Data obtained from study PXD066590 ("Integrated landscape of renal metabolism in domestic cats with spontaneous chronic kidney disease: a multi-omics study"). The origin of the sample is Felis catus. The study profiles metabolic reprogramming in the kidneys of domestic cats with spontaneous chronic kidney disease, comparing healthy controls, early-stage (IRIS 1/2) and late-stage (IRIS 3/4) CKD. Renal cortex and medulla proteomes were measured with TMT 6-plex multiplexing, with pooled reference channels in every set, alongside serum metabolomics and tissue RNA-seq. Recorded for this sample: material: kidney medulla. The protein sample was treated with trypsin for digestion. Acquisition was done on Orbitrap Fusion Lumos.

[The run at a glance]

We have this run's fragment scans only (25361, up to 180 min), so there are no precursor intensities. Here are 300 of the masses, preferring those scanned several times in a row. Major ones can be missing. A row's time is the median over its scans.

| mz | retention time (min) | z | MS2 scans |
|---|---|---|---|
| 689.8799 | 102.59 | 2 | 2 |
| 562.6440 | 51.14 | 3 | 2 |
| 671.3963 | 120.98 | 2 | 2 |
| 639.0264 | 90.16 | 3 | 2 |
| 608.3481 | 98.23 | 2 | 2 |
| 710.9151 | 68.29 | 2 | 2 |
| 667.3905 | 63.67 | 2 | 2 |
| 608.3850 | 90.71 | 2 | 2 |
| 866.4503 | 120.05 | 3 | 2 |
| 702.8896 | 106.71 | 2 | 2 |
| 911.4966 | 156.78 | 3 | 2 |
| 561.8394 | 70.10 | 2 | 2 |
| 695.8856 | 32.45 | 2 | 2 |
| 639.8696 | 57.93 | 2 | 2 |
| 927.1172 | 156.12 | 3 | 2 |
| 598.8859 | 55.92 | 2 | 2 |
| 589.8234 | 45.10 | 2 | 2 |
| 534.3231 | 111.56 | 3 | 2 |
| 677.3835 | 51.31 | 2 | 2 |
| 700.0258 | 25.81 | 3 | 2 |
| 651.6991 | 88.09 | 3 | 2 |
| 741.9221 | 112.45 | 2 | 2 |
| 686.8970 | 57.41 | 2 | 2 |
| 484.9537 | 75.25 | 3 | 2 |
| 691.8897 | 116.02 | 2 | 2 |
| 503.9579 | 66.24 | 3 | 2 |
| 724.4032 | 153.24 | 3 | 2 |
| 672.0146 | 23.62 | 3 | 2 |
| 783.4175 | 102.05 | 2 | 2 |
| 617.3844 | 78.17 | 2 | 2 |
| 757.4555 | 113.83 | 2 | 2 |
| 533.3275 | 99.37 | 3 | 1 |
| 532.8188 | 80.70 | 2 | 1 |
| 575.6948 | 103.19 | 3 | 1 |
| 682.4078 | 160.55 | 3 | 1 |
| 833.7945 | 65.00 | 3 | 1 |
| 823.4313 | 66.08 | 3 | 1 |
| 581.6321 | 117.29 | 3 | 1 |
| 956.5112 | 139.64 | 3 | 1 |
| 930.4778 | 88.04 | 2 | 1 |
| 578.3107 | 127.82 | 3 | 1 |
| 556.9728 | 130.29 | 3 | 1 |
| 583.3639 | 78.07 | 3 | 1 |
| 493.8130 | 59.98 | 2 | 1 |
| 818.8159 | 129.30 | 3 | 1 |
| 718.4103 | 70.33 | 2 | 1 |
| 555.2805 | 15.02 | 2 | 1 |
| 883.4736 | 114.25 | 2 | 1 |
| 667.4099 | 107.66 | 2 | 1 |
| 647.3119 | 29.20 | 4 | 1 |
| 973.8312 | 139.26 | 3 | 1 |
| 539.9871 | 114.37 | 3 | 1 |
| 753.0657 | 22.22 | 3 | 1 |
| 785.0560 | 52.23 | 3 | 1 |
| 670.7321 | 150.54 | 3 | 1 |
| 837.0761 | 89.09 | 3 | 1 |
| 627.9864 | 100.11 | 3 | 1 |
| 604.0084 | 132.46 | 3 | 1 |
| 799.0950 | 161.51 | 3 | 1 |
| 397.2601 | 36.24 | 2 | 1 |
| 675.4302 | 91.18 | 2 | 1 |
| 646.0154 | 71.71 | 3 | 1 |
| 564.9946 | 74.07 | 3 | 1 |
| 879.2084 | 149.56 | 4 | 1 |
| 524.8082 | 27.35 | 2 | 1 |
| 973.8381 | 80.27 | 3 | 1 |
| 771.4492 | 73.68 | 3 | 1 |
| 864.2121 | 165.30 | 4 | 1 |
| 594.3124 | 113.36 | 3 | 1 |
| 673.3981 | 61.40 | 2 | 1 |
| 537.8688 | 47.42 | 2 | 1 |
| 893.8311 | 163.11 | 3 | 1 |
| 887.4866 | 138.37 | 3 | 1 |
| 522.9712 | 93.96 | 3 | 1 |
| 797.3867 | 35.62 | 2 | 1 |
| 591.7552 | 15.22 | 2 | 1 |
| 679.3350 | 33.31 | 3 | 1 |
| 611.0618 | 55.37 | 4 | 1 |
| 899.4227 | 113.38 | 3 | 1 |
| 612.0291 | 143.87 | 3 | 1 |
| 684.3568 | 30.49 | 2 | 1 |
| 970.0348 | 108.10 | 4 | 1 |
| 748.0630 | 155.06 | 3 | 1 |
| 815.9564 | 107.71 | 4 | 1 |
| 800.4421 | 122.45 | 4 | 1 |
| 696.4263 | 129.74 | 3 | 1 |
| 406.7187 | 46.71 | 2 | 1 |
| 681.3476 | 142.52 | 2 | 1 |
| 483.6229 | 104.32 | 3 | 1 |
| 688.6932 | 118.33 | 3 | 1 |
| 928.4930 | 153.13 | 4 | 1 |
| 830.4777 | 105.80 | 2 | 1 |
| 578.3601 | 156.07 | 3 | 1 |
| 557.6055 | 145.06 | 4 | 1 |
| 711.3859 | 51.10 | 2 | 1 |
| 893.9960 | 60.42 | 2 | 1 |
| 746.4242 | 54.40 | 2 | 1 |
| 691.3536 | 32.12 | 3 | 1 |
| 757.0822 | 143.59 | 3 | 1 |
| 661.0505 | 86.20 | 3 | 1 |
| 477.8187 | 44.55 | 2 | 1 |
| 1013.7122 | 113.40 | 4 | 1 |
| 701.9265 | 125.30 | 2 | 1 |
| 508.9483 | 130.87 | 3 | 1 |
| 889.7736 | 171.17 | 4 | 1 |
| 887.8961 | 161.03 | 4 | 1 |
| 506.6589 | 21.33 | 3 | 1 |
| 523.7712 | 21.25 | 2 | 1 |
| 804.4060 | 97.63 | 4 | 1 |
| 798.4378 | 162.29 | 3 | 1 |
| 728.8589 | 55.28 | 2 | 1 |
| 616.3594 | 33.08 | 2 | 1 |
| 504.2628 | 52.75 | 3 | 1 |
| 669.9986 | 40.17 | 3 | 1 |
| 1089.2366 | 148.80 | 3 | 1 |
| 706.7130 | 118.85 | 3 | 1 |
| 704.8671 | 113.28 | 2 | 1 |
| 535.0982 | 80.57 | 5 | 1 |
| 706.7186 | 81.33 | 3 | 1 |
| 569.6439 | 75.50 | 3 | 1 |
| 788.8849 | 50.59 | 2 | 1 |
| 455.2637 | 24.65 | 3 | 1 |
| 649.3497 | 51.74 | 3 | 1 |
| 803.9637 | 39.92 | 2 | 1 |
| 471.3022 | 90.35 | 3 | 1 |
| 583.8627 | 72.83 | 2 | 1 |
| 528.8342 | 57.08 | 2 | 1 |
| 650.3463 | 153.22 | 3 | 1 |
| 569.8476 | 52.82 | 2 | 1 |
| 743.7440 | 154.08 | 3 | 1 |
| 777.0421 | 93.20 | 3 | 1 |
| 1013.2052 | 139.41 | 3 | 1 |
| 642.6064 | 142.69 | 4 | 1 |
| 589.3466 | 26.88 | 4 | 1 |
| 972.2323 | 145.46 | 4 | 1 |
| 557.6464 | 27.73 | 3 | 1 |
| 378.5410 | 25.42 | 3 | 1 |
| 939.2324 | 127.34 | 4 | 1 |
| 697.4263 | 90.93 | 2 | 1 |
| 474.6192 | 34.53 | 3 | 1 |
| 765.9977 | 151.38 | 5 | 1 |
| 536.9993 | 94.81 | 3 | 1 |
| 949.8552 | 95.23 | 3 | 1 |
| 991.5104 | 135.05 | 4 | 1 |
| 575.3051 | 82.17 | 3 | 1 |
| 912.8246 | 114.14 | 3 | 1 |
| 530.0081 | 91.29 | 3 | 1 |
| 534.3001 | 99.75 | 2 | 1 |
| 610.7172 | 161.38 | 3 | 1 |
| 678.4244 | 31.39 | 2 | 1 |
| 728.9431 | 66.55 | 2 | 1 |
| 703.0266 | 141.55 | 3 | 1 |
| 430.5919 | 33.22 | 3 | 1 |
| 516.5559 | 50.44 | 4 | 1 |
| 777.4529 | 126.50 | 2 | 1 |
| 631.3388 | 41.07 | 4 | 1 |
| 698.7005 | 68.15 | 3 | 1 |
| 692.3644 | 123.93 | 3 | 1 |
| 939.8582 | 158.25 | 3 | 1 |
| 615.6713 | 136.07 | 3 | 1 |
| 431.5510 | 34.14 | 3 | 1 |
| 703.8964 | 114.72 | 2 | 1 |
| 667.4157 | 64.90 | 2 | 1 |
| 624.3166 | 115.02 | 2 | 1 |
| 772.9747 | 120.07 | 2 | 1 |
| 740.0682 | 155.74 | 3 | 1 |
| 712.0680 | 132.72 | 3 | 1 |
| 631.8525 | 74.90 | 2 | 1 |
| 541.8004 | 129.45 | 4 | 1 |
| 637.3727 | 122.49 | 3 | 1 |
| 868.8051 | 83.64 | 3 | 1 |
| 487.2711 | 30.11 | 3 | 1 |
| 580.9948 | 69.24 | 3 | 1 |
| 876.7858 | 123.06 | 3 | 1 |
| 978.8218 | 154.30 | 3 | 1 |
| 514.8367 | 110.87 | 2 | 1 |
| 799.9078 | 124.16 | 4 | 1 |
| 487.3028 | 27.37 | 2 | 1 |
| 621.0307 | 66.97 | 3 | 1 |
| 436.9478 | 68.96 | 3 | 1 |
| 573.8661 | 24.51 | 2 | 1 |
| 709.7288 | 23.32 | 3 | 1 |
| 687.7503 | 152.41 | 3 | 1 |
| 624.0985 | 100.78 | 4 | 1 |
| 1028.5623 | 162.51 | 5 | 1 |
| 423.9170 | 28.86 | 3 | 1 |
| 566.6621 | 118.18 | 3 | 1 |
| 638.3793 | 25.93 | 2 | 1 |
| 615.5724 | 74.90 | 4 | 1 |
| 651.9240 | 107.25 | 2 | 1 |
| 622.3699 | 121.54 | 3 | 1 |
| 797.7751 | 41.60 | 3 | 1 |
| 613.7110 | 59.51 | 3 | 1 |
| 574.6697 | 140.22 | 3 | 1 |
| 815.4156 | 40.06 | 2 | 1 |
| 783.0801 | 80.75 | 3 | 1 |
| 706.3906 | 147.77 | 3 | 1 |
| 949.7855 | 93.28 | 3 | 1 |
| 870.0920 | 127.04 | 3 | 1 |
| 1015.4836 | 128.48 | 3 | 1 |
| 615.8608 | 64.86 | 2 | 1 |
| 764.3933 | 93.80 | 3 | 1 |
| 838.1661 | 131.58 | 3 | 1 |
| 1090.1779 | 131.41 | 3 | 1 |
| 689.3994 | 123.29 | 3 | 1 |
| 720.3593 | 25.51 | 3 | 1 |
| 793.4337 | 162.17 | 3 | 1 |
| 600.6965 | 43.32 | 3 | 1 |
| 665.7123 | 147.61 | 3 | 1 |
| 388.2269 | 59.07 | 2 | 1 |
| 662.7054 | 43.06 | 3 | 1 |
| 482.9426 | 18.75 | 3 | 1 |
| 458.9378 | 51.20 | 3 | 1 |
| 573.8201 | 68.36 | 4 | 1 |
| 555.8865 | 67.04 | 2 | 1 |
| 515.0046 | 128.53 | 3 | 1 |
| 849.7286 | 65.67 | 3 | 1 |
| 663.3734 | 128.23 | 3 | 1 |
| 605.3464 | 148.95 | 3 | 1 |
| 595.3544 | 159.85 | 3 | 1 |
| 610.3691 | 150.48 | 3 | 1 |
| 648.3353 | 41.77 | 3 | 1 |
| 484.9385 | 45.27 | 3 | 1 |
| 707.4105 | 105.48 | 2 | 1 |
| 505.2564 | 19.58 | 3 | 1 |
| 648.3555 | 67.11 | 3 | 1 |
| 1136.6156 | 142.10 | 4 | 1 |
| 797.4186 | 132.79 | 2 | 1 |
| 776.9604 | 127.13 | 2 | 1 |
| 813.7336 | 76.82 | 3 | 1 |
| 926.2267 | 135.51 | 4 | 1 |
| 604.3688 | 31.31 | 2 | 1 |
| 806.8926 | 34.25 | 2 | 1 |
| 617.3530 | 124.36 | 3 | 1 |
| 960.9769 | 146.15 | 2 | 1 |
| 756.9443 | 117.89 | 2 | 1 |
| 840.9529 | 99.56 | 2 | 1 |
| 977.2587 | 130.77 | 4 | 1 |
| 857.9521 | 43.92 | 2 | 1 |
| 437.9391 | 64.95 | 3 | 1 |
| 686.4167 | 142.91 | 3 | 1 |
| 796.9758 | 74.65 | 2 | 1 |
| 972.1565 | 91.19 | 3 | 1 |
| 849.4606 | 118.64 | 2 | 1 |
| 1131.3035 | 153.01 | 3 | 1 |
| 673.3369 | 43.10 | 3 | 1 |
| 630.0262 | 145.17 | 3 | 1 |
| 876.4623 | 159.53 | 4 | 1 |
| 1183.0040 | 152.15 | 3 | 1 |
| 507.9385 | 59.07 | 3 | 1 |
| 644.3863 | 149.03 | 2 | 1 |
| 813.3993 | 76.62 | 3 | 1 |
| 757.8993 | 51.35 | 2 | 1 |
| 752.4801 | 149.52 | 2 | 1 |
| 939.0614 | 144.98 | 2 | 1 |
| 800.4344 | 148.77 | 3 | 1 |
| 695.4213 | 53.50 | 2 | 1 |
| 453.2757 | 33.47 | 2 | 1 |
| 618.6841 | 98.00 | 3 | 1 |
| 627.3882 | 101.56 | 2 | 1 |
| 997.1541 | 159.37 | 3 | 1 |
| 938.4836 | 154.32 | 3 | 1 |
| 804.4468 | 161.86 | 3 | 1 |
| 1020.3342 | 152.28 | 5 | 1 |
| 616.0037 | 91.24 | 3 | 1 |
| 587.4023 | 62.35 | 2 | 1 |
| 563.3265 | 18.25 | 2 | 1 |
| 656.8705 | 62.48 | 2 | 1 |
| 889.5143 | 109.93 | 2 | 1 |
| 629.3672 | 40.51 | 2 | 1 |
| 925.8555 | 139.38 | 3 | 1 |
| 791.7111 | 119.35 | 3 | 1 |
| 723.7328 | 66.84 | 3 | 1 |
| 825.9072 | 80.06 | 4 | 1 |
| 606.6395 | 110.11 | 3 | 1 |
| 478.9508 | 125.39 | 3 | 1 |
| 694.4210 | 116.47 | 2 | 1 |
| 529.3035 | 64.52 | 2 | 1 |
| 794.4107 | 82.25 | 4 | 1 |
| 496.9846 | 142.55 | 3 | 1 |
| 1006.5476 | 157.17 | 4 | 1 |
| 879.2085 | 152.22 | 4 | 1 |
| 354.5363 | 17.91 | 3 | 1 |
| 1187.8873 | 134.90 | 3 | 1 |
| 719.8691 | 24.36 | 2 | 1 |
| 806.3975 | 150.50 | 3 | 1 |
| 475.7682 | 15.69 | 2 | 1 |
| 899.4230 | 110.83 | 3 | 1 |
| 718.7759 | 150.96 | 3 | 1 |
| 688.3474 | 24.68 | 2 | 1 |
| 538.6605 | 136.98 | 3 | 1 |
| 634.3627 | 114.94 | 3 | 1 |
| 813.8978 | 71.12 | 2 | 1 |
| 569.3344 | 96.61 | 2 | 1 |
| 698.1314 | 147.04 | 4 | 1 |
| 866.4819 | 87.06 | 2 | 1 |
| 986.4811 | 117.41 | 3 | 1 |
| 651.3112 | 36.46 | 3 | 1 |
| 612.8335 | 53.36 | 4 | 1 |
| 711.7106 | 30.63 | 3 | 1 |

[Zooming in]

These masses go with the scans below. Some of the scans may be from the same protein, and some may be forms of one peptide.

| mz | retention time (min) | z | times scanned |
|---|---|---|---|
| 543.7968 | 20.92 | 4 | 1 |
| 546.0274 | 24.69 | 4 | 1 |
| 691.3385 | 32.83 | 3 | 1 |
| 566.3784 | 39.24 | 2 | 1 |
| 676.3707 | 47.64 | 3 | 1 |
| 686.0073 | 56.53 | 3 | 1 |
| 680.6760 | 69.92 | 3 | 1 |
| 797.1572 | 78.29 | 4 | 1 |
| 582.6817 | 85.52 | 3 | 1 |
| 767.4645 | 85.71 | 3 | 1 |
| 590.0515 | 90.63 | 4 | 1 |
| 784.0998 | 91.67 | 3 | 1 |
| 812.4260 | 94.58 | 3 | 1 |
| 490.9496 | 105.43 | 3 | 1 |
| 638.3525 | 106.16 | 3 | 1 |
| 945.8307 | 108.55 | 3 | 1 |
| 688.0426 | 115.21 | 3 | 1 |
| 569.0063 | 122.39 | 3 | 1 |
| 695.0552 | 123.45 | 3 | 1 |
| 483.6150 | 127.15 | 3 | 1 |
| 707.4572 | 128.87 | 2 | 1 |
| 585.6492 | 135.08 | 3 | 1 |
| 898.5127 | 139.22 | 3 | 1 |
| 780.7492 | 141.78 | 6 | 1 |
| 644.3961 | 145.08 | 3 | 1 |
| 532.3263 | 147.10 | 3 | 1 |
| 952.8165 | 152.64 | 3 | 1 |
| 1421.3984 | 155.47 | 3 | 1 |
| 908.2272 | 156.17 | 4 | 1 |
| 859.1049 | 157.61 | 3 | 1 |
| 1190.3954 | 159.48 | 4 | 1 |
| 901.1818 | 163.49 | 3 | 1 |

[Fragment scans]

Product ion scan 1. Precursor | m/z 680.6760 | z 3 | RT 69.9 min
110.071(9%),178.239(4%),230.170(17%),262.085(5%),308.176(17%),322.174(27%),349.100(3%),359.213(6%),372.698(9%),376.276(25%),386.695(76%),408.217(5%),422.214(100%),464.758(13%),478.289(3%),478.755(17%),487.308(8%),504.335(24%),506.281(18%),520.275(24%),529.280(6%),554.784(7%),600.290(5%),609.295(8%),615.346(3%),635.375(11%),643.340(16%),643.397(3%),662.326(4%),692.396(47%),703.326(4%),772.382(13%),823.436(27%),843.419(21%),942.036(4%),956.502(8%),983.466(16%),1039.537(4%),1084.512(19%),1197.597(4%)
Leading candidate: (tmt)-EFHEAITC(cam)MGMQK(tmt) 99%
Peak assignments:
110.071,H immonium
230.170,whole tag
262.085,TC(cam) internal
322.174,b3^2
349.100,C(cam)MG internal
359.213,b1
376.276,y1
386.695,b4^2
422.214,b5^2
478.289,a2
478.755,b6^2
487.308,y2-17
504.335,y2
506.281,b2
520.275,b7-18^2
529.280,b7^2
600.290,b8-18^2
609.295,b8^2
615.346,a3
635.375,y3
643.340,b3
692.396,y4
703.326,b10^2
772.382,b4
823.436,y5
843.419,b5
956.502,b6
983.466,y6
1039.537,b7-18
1084.512,y7
1197.597,y8

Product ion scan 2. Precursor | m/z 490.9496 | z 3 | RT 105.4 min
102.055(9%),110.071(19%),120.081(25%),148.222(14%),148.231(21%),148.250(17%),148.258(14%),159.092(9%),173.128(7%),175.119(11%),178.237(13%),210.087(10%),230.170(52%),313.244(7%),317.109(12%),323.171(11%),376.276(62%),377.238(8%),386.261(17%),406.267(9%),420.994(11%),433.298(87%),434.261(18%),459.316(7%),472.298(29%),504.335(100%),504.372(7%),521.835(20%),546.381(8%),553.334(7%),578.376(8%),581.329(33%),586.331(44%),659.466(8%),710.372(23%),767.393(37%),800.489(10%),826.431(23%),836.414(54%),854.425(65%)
Leading candidate: (tmt)-GFFEGSIAGK(tmt) 99%
Peak assignments:
102.055,E immonium
120.081,F immonium
230.170,whole tag
376.276,y1
406.267,a2
433.298,y2
434.261,b2
504.335,y3
553.334,a3
581.329,b3
710.372,b4
767.393,b5
826.431,a6
836.414,b6-18
854.425,b6

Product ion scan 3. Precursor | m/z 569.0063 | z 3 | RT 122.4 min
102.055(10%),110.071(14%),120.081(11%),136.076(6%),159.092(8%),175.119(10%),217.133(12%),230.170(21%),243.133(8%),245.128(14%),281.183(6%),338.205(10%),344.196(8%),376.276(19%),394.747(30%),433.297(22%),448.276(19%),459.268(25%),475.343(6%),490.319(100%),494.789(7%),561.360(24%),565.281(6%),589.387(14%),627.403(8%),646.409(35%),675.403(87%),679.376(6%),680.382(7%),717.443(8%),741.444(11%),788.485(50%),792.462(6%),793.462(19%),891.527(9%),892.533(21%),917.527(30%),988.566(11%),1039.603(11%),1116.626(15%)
Leading candidate: (tmt)-AFINLEAAGVGGK(tmt) 99%
Peak assignments:
102.055,E immonium
120.081,F immonium
230.170,whole tag
243.133,LE internal
376.276,y1
394.747,y7^2
433.297,y2
448.276,b2
459.268,y8^2
490.319,y3
561.360,b3
589.387,y4
646.409,y5
675.403,b4
717.443,y6
788.485,b5
917.527,b6
988.566,b7
1116.626,b9

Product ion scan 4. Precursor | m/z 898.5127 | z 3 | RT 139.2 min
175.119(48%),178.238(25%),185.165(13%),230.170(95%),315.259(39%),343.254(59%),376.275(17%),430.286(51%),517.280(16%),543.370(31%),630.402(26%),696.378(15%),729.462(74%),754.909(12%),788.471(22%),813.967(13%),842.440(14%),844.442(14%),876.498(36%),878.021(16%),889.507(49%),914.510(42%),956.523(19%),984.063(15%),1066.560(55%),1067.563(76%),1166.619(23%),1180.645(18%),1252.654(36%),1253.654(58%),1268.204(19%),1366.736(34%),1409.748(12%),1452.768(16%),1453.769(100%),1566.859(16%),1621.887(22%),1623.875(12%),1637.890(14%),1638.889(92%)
Leading candidate: (tmt)-TGEPIPDQLLK(tmt)EPPFPLSTR 90%
Peak assignments:
175.119,y1
230.170,whole tag
517.280,b3
878.021,y13^2
914.510,y8
984.063,y15^2
1067.563,b8
1180.645,b9

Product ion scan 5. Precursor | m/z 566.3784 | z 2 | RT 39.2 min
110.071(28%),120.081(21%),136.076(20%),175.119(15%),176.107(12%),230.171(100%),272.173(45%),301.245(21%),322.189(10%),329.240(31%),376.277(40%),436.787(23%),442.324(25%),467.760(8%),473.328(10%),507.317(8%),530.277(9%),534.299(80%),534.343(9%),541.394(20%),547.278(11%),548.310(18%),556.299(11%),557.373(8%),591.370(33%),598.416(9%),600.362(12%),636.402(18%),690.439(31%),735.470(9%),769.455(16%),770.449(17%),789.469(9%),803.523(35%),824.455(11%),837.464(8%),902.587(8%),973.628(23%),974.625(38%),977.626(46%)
Leading candidate: (tmt)-VLVGGTK(tmt) 99%
Peak assignments:
230.171,whole tag
301.245,a1
329.240,b1
376.277,y1
442.324,b2
534.343,y3
541.394,b3
557.373,precursor-18^2
591.370,y4
598.416,b4
690.439,y5
803.523,y6

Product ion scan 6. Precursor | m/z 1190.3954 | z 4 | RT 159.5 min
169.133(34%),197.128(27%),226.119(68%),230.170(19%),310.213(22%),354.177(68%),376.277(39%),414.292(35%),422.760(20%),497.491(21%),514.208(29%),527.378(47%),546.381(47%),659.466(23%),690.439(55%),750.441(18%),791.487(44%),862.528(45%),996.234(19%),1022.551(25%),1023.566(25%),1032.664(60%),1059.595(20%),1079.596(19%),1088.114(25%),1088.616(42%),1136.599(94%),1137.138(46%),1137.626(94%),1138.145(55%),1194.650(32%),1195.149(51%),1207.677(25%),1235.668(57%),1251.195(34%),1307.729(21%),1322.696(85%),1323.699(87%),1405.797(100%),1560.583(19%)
Leading candidate: (tmt)-LALYTAC(cam)GGVSPQQC(cam)LPVLLDVGTNNEELLRDPLYIGLK(tmt) 99%
Peak assignments:
169.133,PV-28 internal
197.128,PV internal
226.119,PQ internal
230.170,whole tag
310.213,LPV internal
354.177,PQQ internal
376.277,y1
414.292,b2
514.208,PQQC(cam) internal
527.378,b3
546.381,y3
659.466,y4
690.439,b4
791.487,b5
862.528,b6
1022.551,b7
1032.664,y7
1136.599,b9
1137.138,y18^2
1194.650,y19^2
1195.149,y19^2 isotope
1207.677,a10
1235.668,b10
1251.195,y20^2
1307.729,y21^2
1322.696,b11
1323.699,b11 isotope
1405.797,y23^2

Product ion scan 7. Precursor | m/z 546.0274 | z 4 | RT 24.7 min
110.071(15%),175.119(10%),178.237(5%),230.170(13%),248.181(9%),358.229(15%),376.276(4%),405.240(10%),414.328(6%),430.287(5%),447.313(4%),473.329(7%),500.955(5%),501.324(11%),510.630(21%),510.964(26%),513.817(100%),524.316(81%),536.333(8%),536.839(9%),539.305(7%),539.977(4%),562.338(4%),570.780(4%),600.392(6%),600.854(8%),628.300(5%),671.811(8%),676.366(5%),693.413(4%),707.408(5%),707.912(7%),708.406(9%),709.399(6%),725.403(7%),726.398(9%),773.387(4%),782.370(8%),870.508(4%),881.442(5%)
Leading candidate: (tmt)-QPPSSLSDTDTFHHQVR 99%
Peak assignments:
110.071,H immonium
175.119,y1
230.170,whole tag
358.229,b1
539.305,y4
570.780,y9^2
628.300,y10^2
671.811,y11^2
676.366,y5
726.398,b5

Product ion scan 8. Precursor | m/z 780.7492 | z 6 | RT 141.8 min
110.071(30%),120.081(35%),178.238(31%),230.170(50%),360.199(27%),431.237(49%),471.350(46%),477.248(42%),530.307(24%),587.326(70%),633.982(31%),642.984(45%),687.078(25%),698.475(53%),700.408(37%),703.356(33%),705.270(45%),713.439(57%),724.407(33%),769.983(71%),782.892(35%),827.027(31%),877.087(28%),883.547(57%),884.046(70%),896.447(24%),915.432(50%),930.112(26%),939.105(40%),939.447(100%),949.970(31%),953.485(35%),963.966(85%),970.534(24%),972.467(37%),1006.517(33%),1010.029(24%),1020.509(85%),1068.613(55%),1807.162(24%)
Leading candidate: (tmt)-IESHQEPFAHSAPEHIPDTFEDAVNILK(tmt)PSAIIGVAGAGR 90%
Peak assignments:
110.071,H immonium
120.081,F immonium
230.170,whole tag
360.199,y4
431.237,y5
471.350,LK(tmt) internal
477.248,b6^2
530.307,y6
587.326,y7
642.984,b15^3
698.475,NILK(tmt) internal
700.408,y8
703.356,b10^2
705.270,PDTFED internal
713.439,y13^2
769.983,y14^2
877.087,b21^3
883.547,y16^2
884.046,y16^2 isotope
915.432,b22^3
939.105,b23^3
939.447,b23^3 isotope
953.485,b6
963.966,b15^2
1020.509,b16^2
1068.613,y12

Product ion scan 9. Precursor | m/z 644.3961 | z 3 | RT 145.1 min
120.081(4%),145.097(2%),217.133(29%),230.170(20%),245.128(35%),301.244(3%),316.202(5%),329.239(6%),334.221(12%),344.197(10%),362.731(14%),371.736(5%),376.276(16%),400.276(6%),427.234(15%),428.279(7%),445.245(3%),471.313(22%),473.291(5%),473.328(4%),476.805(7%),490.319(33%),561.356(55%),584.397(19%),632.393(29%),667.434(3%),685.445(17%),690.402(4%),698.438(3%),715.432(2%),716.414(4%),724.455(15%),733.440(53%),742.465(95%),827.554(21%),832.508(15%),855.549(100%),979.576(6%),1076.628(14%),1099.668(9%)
Leading candidate: (tmt)-VAALTGLPFVTAANK(tmt) 99%
Peak assignments:
120.081,F immonium
217.133,PF-28 internal
230.170,whole tag
245.128,PF internal
301.244,a1
329.239,b1
344.197,PFV internal
376.276,y1
400.276,b2
445.245,PFVT internal
471.313,b3
473.291,y2-17
490.319,y2
561.356,y3
584.397,b4
632.393,y4
667.434,b5-18
685.445,b5
715.432,y5-18
716.414,y5-17
724.455,b6-18
733.440,y5
742.465,b6
827.554,a7
832.508,y6
855.549,b7
979.576,y7
1076.628,y8
1099.668,b9

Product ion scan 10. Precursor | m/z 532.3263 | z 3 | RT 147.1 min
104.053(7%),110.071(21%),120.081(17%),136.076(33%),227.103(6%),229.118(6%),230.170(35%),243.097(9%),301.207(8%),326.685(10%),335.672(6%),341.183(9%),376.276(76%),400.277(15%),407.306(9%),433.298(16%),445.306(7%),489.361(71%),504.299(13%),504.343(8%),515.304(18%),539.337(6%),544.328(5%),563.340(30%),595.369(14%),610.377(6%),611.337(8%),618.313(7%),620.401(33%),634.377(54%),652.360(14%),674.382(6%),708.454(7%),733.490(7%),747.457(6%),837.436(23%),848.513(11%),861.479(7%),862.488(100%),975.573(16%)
Leading candidate: (tmt)-AVYAIDLMLK(tmt) 99%
Peak assignments:
104.053,M immonium
136.076,Y immonium
229.118,ID internal
230.170,whole tag
301.207,b1
376.276,y1
400.277,b2
489.361,y2
563.340,b3
620.401,y3
634.377,b4
733.490,y4
747.457,b5
848.513,y5
862.488,b6
975.573,b7

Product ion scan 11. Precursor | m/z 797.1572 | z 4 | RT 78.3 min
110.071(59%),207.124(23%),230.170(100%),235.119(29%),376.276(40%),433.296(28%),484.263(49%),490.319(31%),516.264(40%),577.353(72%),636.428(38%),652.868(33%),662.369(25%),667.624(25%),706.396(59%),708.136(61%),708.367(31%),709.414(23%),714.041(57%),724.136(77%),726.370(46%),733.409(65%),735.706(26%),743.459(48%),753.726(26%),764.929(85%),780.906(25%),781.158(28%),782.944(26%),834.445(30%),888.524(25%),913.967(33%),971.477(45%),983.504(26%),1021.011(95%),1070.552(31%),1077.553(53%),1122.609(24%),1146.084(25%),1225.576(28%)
Leading candidate: no reliable match

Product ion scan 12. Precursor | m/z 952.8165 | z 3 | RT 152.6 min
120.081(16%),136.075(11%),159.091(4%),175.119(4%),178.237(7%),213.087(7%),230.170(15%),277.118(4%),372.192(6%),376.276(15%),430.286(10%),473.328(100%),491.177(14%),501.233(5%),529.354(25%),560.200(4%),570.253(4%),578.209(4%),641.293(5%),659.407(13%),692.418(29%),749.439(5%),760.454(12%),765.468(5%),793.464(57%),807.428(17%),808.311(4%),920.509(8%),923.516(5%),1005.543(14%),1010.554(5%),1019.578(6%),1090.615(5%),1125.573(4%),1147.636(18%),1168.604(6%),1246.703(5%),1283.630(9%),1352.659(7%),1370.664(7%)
Leading candidate: (tmt)-SLVYTPDYDSFTLDSYTWPK(tmt) 99%
Peak assignments:
120.081,F immonium
136.075,Y immonium
159.091,W immonium
213.087,PD internal
230.170,whole tag
376.276,y1
430.286,b2
473.328,y2
491.177,PDYD internal
529.354,b3
578.209,PDYDS internal
659.407,y3
692.418,b4
760.454,y4
765.468,a5
793.464,b5
923.516,y5
1005.543,b7
1010.554,y6
1125.573,y7
1168.604,b8
1283.630,b9
1352.659,b10-18
1370.664,b10

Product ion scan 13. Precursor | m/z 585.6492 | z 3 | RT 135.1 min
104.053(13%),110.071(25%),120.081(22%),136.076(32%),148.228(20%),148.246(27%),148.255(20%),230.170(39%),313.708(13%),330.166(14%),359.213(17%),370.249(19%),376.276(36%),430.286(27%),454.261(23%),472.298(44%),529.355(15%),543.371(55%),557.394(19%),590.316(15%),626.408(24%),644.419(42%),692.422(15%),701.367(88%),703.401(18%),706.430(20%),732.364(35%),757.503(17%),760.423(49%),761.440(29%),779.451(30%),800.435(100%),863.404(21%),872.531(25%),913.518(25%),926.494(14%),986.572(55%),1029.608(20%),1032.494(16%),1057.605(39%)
Leading candidate: (tmt)-ISVYSIMGGSADGLR 90%
Peak assignments:
104.053,M immonium
136.076,Y immonium
230.170,whole tag
430.286,b2
529.355,b3
692.422,b4
732.364,y8
761.440,b5-18
779.451,b5
863.404,y9

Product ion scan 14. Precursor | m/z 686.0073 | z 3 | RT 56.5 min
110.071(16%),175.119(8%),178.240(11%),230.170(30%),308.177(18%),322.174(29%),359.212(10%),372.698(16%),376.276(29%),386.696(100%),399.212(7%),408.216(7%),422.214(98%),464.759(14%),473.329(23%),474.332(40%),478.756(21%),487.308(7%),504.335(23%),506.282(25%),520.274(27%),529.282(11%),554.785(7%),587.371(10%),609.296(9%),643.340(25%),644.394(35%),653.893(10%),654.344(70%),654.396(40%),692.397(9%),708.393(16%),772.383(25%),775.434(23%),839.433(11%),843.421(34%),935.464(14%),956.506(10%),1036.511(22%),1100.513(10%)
Relative to scan 1, the neutral mass is about 15.99 Da heavier. The peaks in common include scan 1's b5, b5^2, b6, b6^2, b7^2, b8^2, y1 and y2. Shifted by that mass: scan 1's y4 to 708.393, y5 to 839.433, y7 to 1100.513.
Leading candidate: (tmt)-EFHEAITC(cam)MGM(ox)QK(tmt) 65%; or (tmt)-EFHEAITC(cam)M(ox)GMQK(tmt) 35%
Peak assignments (top candidate):
110.071,H immonium
230.170,whole tag
322.174,b3^2
359.212,b1
376.276,y1
386.696,b4^2
422.214,b5^2
478.756,b6^2
487.308,y2-17
504.335,y2
506.282,b2
520.274,b7-18^2
529.282,b7^2
587.371,y3-64
609.296,b8^2
643.340,b3
644.394,y4-64
708.393,y4
772.383,b4
775.434,y5-64
839.433,y5
843.421,b5
935.464,y6-64
956.506,b6
1036.511,y7-64
1100.513,y7

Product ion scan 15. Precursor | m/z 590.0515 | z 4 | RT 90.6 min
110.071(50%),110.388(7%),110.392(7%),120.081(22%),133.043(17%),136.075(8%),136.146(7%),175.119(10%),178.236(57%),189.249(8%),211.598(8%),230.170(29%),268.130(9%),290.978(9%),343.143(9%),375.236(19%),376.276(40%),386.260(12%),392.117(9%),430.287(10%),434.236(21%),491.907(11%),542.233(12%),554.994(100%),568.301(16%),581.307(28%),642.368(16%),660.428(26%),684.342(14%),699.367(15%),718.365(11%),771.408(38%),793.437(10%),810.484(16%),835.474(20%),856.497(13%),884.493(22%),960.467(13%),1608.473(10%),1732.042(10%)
Leading candidate: (tmt)-VTPDELHNYVQNHFTSAR 99%
Peak assignments:
110.071,H immonium
120.081,F immonium
136.075,Y immonium
175.119,y1
230.170,whole tag
430.287,b2
434.236,y4
491.907,y12^3
568.301,b8^2
581.307,y5
642.368,b4
699.367,b10^2
718.365,y6
771.408,b5
856.497,a6
884.493,b6
960.467,y8

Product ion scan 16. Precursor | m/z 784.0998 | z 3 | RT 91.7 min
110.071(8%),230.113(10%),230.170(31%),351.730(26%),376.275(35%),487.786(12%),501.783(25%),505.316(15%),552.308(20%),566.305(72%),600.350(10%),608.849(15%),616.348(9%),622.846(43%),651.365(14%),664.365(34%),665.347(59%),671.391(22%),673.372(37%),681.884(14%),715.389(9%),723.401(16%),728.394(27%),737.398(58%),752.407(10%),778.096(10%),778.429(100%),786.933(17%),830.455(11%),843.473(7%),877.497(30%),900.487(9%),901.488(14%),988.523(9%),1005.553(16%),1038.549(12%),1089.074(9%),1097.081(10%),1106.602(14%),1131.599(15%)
Leading candidate: (tmt)-K(tmt)DNGEELTQVLC(cam)EK(tmt) 99%
Peak assignments:
230.113,TQ internal
230.170,whole tag
351.730,b2^2
376.275,y1
501.783,b5^2
505.316,y2
566.305,b6^2
622.846,b7^2
664.365,b8-18^2
665.347,y3
673.372,b8^2
728.394,b9-18^2
737.398,b9^2
778.096,precursor-18^3
778.429,y4
786.933,b10^2
843.473,b11^2
877.497,y5
988.523,y6-17
1005.553,y6
1106.602,y7
1131.599,b6

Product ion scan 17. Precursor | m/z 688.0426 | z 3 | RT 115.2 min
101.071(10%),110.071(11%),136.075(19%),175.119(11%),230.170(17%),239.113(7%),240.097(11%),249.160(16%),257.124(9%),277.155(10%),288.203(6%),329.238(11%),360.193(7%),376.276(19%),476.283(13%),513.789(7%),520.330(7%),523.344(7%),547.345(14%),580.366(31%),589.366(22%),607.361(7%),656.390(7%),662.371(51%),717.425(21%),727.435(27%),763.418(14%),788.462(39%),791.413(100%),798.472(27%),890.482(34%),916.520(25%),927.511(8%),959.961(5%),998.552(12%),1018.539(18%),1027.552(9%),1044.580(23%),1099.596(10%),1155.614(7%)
Leading candidate: (tmt)-VFADEVQQQAQLSTIR 99%
Peak assignments:
101.071,Q immonium
175.119,y1
230.170,whole tag
257.124,QQ internal
288.203,y2
329.238,b1
476.283,y4
513.789,y9-18^2
547.345,b3
589.366,y5
662.371,b4
717.425,y6
763.418,a5
788.462,y7
791.413,b5
890.482,b6
916.520,y8
1018.539,b7
1027.552,y9-17
1044.580,y9
1155.614,y10-17

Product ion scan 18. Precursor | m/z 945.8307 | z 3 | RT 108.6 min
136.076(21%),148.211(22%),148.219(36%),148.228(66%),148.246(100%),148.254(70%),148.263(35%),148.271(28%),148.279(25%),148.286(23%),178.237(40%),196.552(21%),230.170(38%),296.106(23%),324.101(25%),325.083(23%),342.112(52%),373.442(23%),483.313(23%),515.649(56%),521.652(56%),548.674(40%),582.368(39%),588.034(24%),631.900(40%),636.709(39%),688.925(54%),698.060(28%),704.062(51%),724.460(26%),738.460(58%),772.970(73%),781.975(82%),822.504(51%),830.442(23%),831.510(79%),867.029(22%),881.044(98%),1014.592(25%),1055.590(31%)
Leading candidate: (tmt)-LAGK(tmt)PTHVNVSVVM(ox)SDVEGVC(cam)Y 90%
Peak assignments:
136.076,Y immonium
230.170,whole tag
324.101,y2-18
342.112,y2
582.368,b7^2
631.900,b8^2
688.925,b9^2
738.460,b10^2
772.970,b11-18^2
781.975,b11^2
822.504,b12-18^2
831.510,b12^2
881.044,b13^2
1055.590,b16^2

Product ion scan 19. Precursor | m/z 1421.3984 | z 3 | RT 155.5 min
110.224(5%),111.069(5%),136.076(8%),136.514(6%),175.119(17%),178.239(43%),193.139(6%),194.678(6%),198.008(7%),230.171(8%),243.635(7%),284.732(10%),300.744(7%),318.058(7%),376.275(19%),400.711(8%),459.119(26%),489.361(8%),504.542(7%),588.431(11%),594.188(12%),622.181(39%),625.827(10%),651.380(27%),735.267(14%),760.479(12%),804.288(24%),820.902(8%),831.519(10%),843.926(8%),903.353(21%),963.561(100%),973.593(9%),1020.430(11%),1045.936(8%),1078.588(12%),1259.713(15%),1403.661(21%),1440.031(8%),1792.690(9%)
Leading candidate: (tmt)-GVHQPFDVSAFNASYSDSGLFGIYTISQAAAAGDVIK(tmt) 90%
Peak assignments:
136.076,Y immonium
230.171,whole tag
376.275,y1
489.361,y2
588.431,y3
625.827,b10-17^2
651.380,b4
760.479,y5
831.519,y6
843.926,b14^2
973.593,y8
1259.713,y11

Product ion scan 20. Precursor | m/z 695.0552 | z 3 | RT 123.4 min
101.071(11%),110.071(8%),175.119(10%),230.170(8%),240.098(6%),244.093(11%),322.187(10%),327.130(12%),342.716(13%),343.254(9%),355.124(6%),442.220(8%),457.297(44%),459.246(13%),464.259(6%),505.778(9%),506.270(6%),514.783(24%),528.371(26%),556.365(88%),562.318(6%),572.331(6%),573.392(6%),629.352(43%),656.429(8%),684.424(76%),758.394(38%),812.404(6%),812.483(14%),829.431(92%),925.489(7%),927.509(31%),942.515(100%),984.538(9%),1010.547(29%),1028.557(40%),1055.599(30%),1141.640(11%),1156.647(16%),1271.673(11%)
Leading candidate: (tmt)-IGGVQQDTILAEGLHFR 99%
Peak assignments:
101.071,Q immonium
110.071,H immonium
175.119,y1
230.170,whole tag
244.093,QD internal
322.187,y2
343.254,b1
442.220,y3-17
457.297,b3
459.246,y3
528.371,a4
556.365,b4
572.331,y4
629.352,y5
656.429,a5
684.424,b5
758.394,y6
812.404,y7-17
812.483,b6
829.431,y7
925.489,y8-17
927.509,b7
942.515,y8
1010.547,b8-18
1028.557,b8
1055.599,y9
1141.640,b9
1156.647,y10
1271.673,y11

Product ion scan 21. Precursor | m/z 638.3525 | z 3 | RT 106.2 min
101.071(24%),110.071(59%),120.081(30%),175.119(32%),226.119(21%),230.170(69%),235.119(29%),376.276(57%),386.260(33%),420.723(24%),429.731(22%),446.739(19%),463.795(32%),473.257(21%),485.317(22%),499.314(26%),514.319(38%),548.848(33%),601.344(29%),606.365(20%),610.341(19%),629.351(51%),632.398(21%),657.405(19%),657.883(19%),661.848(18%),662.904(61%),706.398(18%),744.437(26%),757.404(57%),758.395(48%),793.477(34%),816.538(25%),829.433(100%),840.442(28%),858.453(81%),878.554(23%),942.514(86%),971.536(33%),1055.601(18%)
Against scan 20, the neutral mass is about 170.11 Da lighter. The peaks in common include scan 20's y1, y5, y6, y7, y8 and y9. Shifted by that mass: scan 20's b4 to 386.260 (b2 here), b5 to 514.319 (b3 here), b7 to 757.404 (b5 here), b8 to 858.453 (b6 here), b9 to 971.536 (b7 here).
Leading candidate: (tmt)-GVQQDTILAEGLHFR 99%
Peak assignments:
101.071,Q immonium
110.071,H immonium
120.081,F immonium
175.119,y1
230.170,whole tag
386.260,b2
514.319,b3
629.351,y5
757.404,b5
758.395,y6
829.433,y7
840.442,b6-18
858.453,b6
942.514,y8
971.536,b7
1055.601,y9

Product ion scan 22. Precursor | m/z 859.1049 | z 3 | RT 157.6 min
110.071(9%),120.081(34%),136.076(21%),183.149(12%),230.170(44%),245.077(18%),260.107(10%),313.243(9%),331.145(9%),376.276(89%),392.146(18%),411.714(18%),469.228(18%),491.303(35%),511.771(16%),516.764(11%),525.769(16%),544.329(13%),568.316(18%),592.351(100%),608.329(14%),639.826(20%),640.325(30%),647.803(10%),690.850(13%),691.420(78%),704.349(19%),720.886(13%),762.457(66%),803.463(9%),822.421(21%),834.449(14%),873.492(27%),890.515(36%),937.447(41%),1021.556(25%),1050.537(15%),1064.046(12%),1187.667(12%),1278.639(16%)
Leading candidate: GK(tmt)EYDDLLDEFMQAVTDK(tmt) 98%
Peak assignments:
120.081,F immonium
136.076,Y immonium
230.170,whole tag
245.077,DE internal
260.107,MQ internal
331.145,MQA internal
376.276,y1
392.146,DEF internal
411.714,b5^2
469.228,b6^2
491.303,y2
516.764,b7-18^2
525.769,b7^2
544.329,b3
592.351,y3
639.826,b9^2
640.325,b9^2 isotope
691.420,y4
704.349,b10^2
762.457,y5
822.421,b5
873.492,y6-17
890.515,y6
937.447,b6
1021.556,y7
1050.537,b7
1278.639,b9

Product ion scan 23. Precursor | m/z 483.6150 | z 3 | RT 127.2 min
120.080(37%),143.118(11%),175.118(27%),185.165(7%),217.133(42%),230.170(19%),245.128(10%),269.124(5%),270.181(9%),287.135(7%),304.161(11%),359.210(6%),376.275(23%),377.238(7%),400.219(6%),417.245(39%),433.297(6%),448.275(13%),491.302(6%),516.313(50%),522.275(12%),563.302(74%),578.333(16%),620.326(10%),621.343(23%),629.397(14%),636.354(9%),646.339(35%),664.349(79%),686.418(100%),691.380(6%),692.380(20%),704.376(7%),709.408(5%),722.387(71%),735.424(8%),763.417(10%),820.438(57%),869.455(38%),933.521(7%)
Leading candidate: (tmt)-FADTVGLVIER 99%
Peak assignments:
120.080,F immonium
175.118,y1
230.170,whole tag
270.181,VGL internal
287.135,y2-17
304.161,y2
377.238,b1
400.219,y3-17
417.245,y3
448.275,b2
516.313,y4
563.302,b3
629.397,y5
636.354,a4
646.339,b4-18
664.349,b4
686.418,y6
735.424,a5
763.417,b5
820.438,b6
933.521,b7

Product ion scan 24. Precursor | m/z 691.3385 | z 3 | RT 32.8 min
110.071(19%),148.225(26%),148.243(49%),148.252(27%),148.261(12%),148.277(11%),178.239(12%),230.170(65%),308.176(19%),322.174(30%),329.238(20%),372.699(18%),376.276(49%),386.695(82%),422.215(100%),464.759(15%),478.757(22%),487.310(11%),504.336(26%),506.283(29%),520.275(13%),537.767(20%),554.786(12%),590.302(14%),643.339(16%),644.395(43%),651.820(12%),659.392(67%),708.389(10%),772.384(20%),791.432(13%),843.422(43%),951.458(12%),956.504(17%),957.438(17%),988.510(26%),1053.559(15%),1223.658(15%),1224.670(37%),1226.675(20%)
Relative to scan 1, this peptide measures about 31.99 Da heavier. Recurring here: scan 1's b4, b4^2, b5, b5^2, b6, b6^2, y1 and y2.
Leading candidate: (tmt)-EFHEAITC(cam)M(ox)GM(ox)QK(tmt) 99%
Peak assignments:
110.071,H immonium
230.170,whole tag
322.174,b3^2
376.276,y1
386.695,b4^2
422.215,b5^2
478.757,b6^2
487.310,y2-17
504.336,y2
506.283,b2
520.275,b7-18^2
643.339,b3
644.395,y4-64
708.389,y4
772.384,b4
791.432,y5-64
843.422,b5
951.458,y6-64
956.504,b6

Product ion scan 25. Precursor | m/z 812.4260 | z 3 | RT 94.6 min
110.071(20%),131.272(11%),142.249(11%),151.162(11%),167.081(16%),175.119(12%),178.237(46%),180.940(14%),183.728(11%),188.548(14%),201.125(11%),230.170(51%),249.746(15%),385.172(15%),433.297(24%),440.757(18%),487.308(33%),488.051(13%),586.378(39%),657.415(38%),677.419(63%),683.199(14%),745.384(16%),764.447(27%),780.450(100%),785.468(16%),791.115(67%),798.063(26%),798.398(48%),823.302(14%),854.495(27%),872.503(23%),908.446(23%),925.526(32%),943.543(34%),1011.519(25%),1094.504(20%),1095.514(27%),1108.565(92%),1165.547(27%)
Leading candidate: (tmt)-VASVAQSAPSEAPSC(cam)SPFGK(tmt) 99%
Peak assignments:
230.170,whole tag
385.172,APSE internal
433.297,y2
487.308,b3
586.378,b4
657.415,b5
677.419,y4
764.447,y5
785.468,b6
854.495,b7-18
872.503,b7
925.526,b8-18
943.543,b8
1011.519,y7
1108.565,y8

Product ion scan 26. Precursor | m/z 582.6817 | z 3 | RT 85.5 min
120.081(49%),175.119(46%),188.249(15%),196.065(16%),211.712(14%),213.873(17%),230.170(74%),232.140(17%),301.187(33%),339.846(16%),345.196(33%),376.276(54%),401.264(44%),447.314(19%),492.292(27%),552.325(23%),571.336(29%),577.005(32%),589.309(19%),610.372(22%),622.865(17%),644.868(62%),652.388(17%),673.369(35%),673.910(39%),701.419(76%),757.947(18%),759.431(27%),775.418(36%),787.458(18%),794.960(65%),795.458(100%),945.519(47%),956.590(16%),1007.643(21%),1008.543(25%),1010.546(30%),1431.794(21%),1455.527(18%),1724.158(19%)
Leading candidate: (tmt)-DVK(tmt)PENFLIGR 99%
Peak assignments:
120.081,F immonium
175.119,y1
230.170,whole tag
232.140,y2
345.196,b1
401.264,b3^2
571.336,b6^2
577.005,precursor-17^3
644.868,b7^2
757.947,b9^2
945.519,y8

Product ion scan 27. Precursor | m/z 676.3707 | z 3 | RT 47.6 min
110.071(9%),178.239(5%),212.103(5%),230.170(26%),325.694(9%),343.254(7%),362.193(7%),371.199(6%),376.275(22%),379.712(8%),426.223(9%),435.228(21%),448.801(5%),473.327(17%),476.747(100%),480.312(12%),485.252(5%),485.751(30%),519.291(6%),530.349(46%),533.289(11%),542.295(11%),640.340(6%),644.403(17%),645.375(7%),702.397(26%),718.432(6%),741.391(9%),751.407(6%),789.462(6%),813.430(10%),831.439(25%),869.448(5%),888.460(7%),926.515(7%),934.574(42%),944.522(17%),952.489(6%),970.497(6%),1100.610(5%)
Leading candidate: (tmt)-IHC(cam)TQTLLEGDGPK(tmt) 99%
Peak assignments:
110.071,H immonium
230.170,whole tag
343.254,b1
362.193,b4-18^2
371.199,b4^2
376.275,y1
426.223,b5-18^2
435.228,b5^2
473.327,y2
476.747,b6-18^2
480.312,b2
485.751,b6^2
530.349,y3
533.289,b7-18^2
542.295,b7^2
640.340,b3
645.375,y4
702.397,y5
741.391,b4
813.430,y6-18
831.439,y6
869.448,b5
926.515,y7-18
944.522,y7
952.489,b6-18
970.497,b6

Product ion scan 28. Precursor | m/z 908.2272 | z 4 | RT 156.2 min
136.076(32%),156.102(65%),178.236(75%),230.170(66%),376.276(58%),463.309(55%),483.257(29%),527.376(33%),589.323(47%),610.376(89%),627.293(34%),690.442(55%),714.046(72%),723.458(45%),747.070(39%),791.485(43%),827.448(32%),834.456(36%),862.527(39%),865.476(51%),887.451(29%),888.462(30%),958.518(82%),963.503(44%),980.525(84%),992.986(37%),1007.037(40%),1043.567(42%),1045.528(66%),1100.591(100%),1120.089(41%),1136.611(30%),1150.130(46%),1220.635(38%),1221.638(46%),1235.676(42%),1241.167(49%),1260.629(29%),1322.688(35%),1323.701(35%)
Against scan 6, this peptide measures about 1128.67 Da lighter. The peaks in common include that scan's b3, b4, b5, b6, b9, b10 and b11.
Leading candidate: (tmt)-LALYTAC(cam)GGVSPQQC(cam)LPVLLDVGTNNEELLR 90%
Peak assignments:
136.076,Y immonium
230.170,whole tag
527.376,b3
627.293,PQQC(cam)L internal
690.442,b4
791.485,b5
862.527,b6
887.451,y7
888.462,y7 isotope
1045.528,y9
1136.611,b9
1235.676,b10
1322.688,b11
1323.701,b11 isotope

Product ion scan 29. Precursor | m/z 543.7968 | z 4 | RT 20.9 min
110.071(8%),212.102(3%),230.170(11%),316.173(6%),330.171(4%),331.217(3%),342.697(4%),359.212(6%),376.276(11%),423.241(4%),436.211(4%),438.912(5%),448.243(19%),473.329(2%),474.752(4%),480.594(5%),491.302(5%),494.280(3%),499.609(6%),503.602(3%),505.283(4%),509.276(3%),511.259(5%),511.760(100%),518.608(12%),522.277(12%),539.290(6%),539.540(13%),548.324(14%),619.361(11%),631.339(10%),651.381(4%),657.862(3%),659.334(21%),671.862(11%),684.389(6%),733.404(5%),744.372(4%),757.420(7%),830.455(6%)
Leading candidate: (tmt)-EYHPDK(tmt)NPNAGDK(tmt) 99%
Peak assignments:
110.071,H immonium
212.102,NP internal
230.170,whole tag
330.171,b3^2
331.217,a1
359.212,b1
376.276,y1
436.211,b5^2
448.243,b7^3
480.594,b8^3
491.302,y2
494.280,a2
505.283,y10^3
518.608,b9^3
522.277,b2
539.290,precursor-18^4
539.540,precursor-17^4
548.324,y3
619.361,y4
631.339,a3
651.381,y8^2
659.334,b3
671.862,b7^2
684.389,PDK(tmt)N internal
733.404,y5
757.420,y10^2
830.455,y6

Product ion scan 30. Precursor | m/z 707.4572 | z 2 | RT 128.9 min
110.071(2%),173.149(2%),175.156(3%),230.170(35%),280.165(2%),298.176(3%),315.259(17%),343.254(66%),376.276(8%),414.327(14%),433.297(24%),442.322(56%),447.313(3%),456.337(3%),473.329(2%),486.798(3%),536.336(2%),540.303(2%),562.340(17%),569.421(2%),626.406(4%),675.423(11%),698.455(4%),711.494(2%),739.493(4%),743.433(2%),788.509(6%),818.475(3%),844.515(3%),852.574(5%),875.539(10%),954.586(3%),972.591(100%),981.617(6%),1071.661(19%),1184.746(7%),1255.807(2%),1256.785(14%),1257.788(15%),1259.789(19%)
Leading candidate: no confident match

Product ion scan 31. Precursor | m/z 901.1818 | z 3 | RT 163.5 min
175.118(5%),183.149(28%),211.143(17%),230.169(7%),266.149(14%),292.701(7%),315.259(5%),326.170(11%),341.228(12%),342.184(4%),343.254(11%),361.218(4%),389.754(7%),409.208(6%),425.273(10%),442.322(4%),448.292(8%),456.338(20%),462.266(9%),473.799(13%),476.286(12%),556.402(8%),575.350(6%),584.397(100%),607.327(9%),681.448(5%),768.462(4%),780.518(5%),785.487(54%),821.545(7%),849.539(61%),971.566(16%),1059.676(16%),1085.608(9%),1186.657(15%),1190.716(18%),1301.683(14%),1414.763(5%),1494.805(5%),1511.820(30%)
Leading candidate: (tmt)-LLQPPAPIMPLDTNWPLLTVSR 99%
Peak assignments:
175.118,y1
183.149,PI-28 internal
211.143,PI internal
230.169,whole tag
266.149,PPA internal
315.259,a1
326.170,PLD internal
342.184,PIM internal
343.254,b1
361.218,y3
425.273,PLLT internal
456.338,b2
462.266,y4
476.286,PPAPI internal
556.402,a3
575.350,y5
584.397,b3
607.327,PPAPIM internal
681.448,b4
768.462,y7-17
785.487,y7
821.545,a6
849.539,b6
971.566,y8
1059.676,b8
1085.608,y9
1186.657,y10
1190.716,b9
1301.683,y11
1414.763,y12
1494.805,y13-17
1511.820,y13

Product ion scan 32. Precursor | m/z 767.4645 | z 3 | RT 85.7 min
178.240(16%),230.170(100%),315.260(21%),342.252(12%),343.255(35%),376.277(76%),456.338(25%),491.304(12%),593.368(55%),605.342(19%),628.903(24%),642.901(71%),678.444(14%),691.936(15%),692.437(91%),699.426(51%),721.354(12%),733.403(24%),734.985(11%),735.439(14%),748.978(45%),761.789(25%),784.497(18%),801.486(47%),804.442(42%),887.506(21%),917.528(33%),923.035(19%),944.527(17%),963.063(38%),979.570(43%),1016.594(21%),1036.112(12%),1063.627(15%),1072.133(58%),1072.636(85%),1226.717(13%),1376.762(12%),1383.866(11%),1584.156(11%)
Leading candidate: (tmt)-IIAGDK(tmt)EVVIAQNDK(tmt) 99%
Peak assignments:
230.170,whole tag
315.260,a1
343.255,b1
376.277,y1
456.338,b2
491.304,y2
593.368,b7^2
605.342,y3
642.901,b8^2
692.437,b9^2
699.426,b5
733.403,y4
748.978,b10^2
761.789,precursor-17^3
784.497,b11^2
801.486,y10^2
804.442,y5
887.506,y12^2
917.528,y6
923.035,y13^2
963.063,b14^2
979.570,y14^2
1016.594,y7
1383.866,b9

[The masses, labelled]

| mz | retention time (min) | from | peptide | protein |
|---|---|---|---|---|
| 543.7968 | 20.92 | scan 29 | (tmt)-EYHPDK(tmt)NPNAGDK(tmt) | DNAJA2 |
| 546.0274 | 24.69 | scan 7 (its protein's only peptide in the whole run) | (tmt)-QPPSSLSDTDTFHHQVR | EMD (rests on one peptide) |
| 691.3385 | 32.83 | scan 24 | (tmt)-EFHEAITC(cam)M(ox)GM(ox)QK(tmt) | ORM1 |
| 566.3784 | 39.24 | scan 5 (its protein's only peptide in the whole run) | (tmt)-VLVGGTK(tmt) | CLIP1 (rests on one peptide) |
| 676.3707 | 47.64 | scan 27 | (tmt)-IHC(cam)TQTLLEGDGPK(tmt) | CRABP1 |
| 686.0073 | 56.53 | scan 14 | (tmt)-EFHEAITC(cam)MGM(ox)QK(tmt) (site uncertain) | ORM1 |
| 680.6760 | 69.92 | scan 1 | (tmt)-EFHEAITC(cam)MGMQK(tmt) | ORM1 |
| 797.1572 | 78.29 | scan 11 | unassigned | - |
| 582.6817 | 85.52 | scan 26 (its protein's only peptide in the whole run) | (tmt)-DVK(tmt)PENFLIGR | CSNK1G1 (rests on one peptide) |
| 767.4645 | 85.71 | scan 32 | (tmt)-IIAGDK(tmt)EVVIAQNDK(tmt) | SEC31A |
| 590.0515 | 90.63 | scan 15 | (tmt)-VTPDELHNYVQNHFTSAR | UQCRC2 |
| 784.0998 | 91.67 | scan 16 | (tmt)-K(tmt)DNGEELTQVLC(cam)EK(tmt) | CD34 |
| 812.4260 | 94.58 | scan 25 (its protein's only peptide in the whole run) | (tmt)-VASVAQSAPSEAPSC(cam)SPFGK(tmt) | MPP1 (rests on one peptide) |
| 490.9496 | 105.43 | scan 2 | (tmt)-GFFEGSIAGK(tmt) | COPA |
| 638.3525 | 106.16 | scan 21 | (tmt)-GVQQDTILAEGLHFR | PHB2 |
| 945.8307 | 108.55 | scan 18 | (tmt)-LAGK(tmt)PTHVNVSVVM(ox)SDVEGVC(cam)Y | IgA constant region (A0A291NGR8) |
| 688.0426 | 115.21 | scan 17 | (tmt)-VFADEVQQQAQLSTIR | EIF3L |
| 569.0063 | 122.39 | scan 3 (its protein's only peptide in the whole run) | (tmt)-AFINLEAAGVGGK(tmt) | ERMP1 (rests on one peptide) |
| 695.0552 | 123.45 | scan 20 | (tmt)-IGGVQQDTILAEGLHFR | PHB2 |
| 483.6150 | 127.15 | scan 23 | (tmt)-FADTVGLVIER | HAAO |
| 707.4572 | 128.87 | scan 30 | unassigned | - |
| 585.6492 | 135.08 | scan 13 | (tmt)-ISVYSIMGGSADGLR | SEC31A |
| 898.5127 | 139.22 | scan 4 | (tmt)-TGEPIPDQLLK(tmt)EPPFPLSTR | HAAO |
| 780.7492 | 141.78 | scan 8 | (tmt)-IESHQEPFAHSAPEHIPDTFEDAVNILK(tmt)PSAIIGVAGAGR | ME2 |
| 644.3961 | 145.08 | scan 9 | (tmt)-VAALTGLPFVTAANK(tmt) | Fumarate hydratase, mitochondrial (A0ABI7WHS5) |
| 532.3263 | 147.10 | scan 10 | (tmt)-AVYAIDLMLK(tmt) | TTLL12 |
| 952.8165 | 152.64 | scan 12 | (tmt)-SLVYTPDYDSFTLDSYTWPK(tmt) | ME3 |
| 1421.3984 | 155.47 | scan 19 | (tmt)-GVHQPFDVSAFNASYSDSGLFGIYTISQAAAAGDVIK(tmt) | UQCRC2 |
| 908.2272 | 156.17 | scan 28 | (tmt)-LALYTAC(cam)GGVSPQQC(cam)LPVLLDVGTNNEELLR | ME3 |
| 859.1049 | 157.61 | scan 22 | GK(tmt)EYDDLLDEFMQAVTDK(tmt) | ME3 |
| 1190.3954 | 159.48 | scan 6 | (tmt)-LALYTAC(cam)GGVSPQQC(cam)LPVLLDVGTNNEELLRDPLYIGLK(tmt) | ME3 |
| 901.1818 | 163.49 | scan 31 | (tmt)-LLQPPAPIMPLDTNWPLLTVSR | COPA |

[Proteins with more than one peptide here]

- Scans 2 and 31: 2 peptides of Coatomer subunit alpha (COPA, A0ABI7WVH3). These scans cover residues 803-834 of its 1233 residues.
- Scans 4 and 23: 2 peptides of 3-hydroxyanthranilate 3,4-dioxygenase (HAAO, A0ABI7XLV2). These scans cover residues 96-106 and 156-175 of its 261 residues.
- Scans 6, 12, 22 and 28: 4 peptides of Malic enzyme (ME3, A0ABI7YKI8). These scans cover residues 307-345, 351-368 and 675-694 of its 702 residues.
- Scans 13 and 32: 2 peptides of Protein transport protein Sec31A (SEC31A, A0ABI7YAX8). These scans cover residues 106-120 and 328-342 of its 1234 residues.
- Scans 15 and 19: 2 peptides of Ubiquinol-cytochrome c reductase core protein 2 (UQCRC2, A0ABI7YQ76). These scans cover residues 200-217 and 316-352 of its 453 residues.
- Scans 20 and 21: 2 peptides of Prohibitin (PHB2, A0ABI7YQ03). These scans cover residues 55-71 of its 299 residues.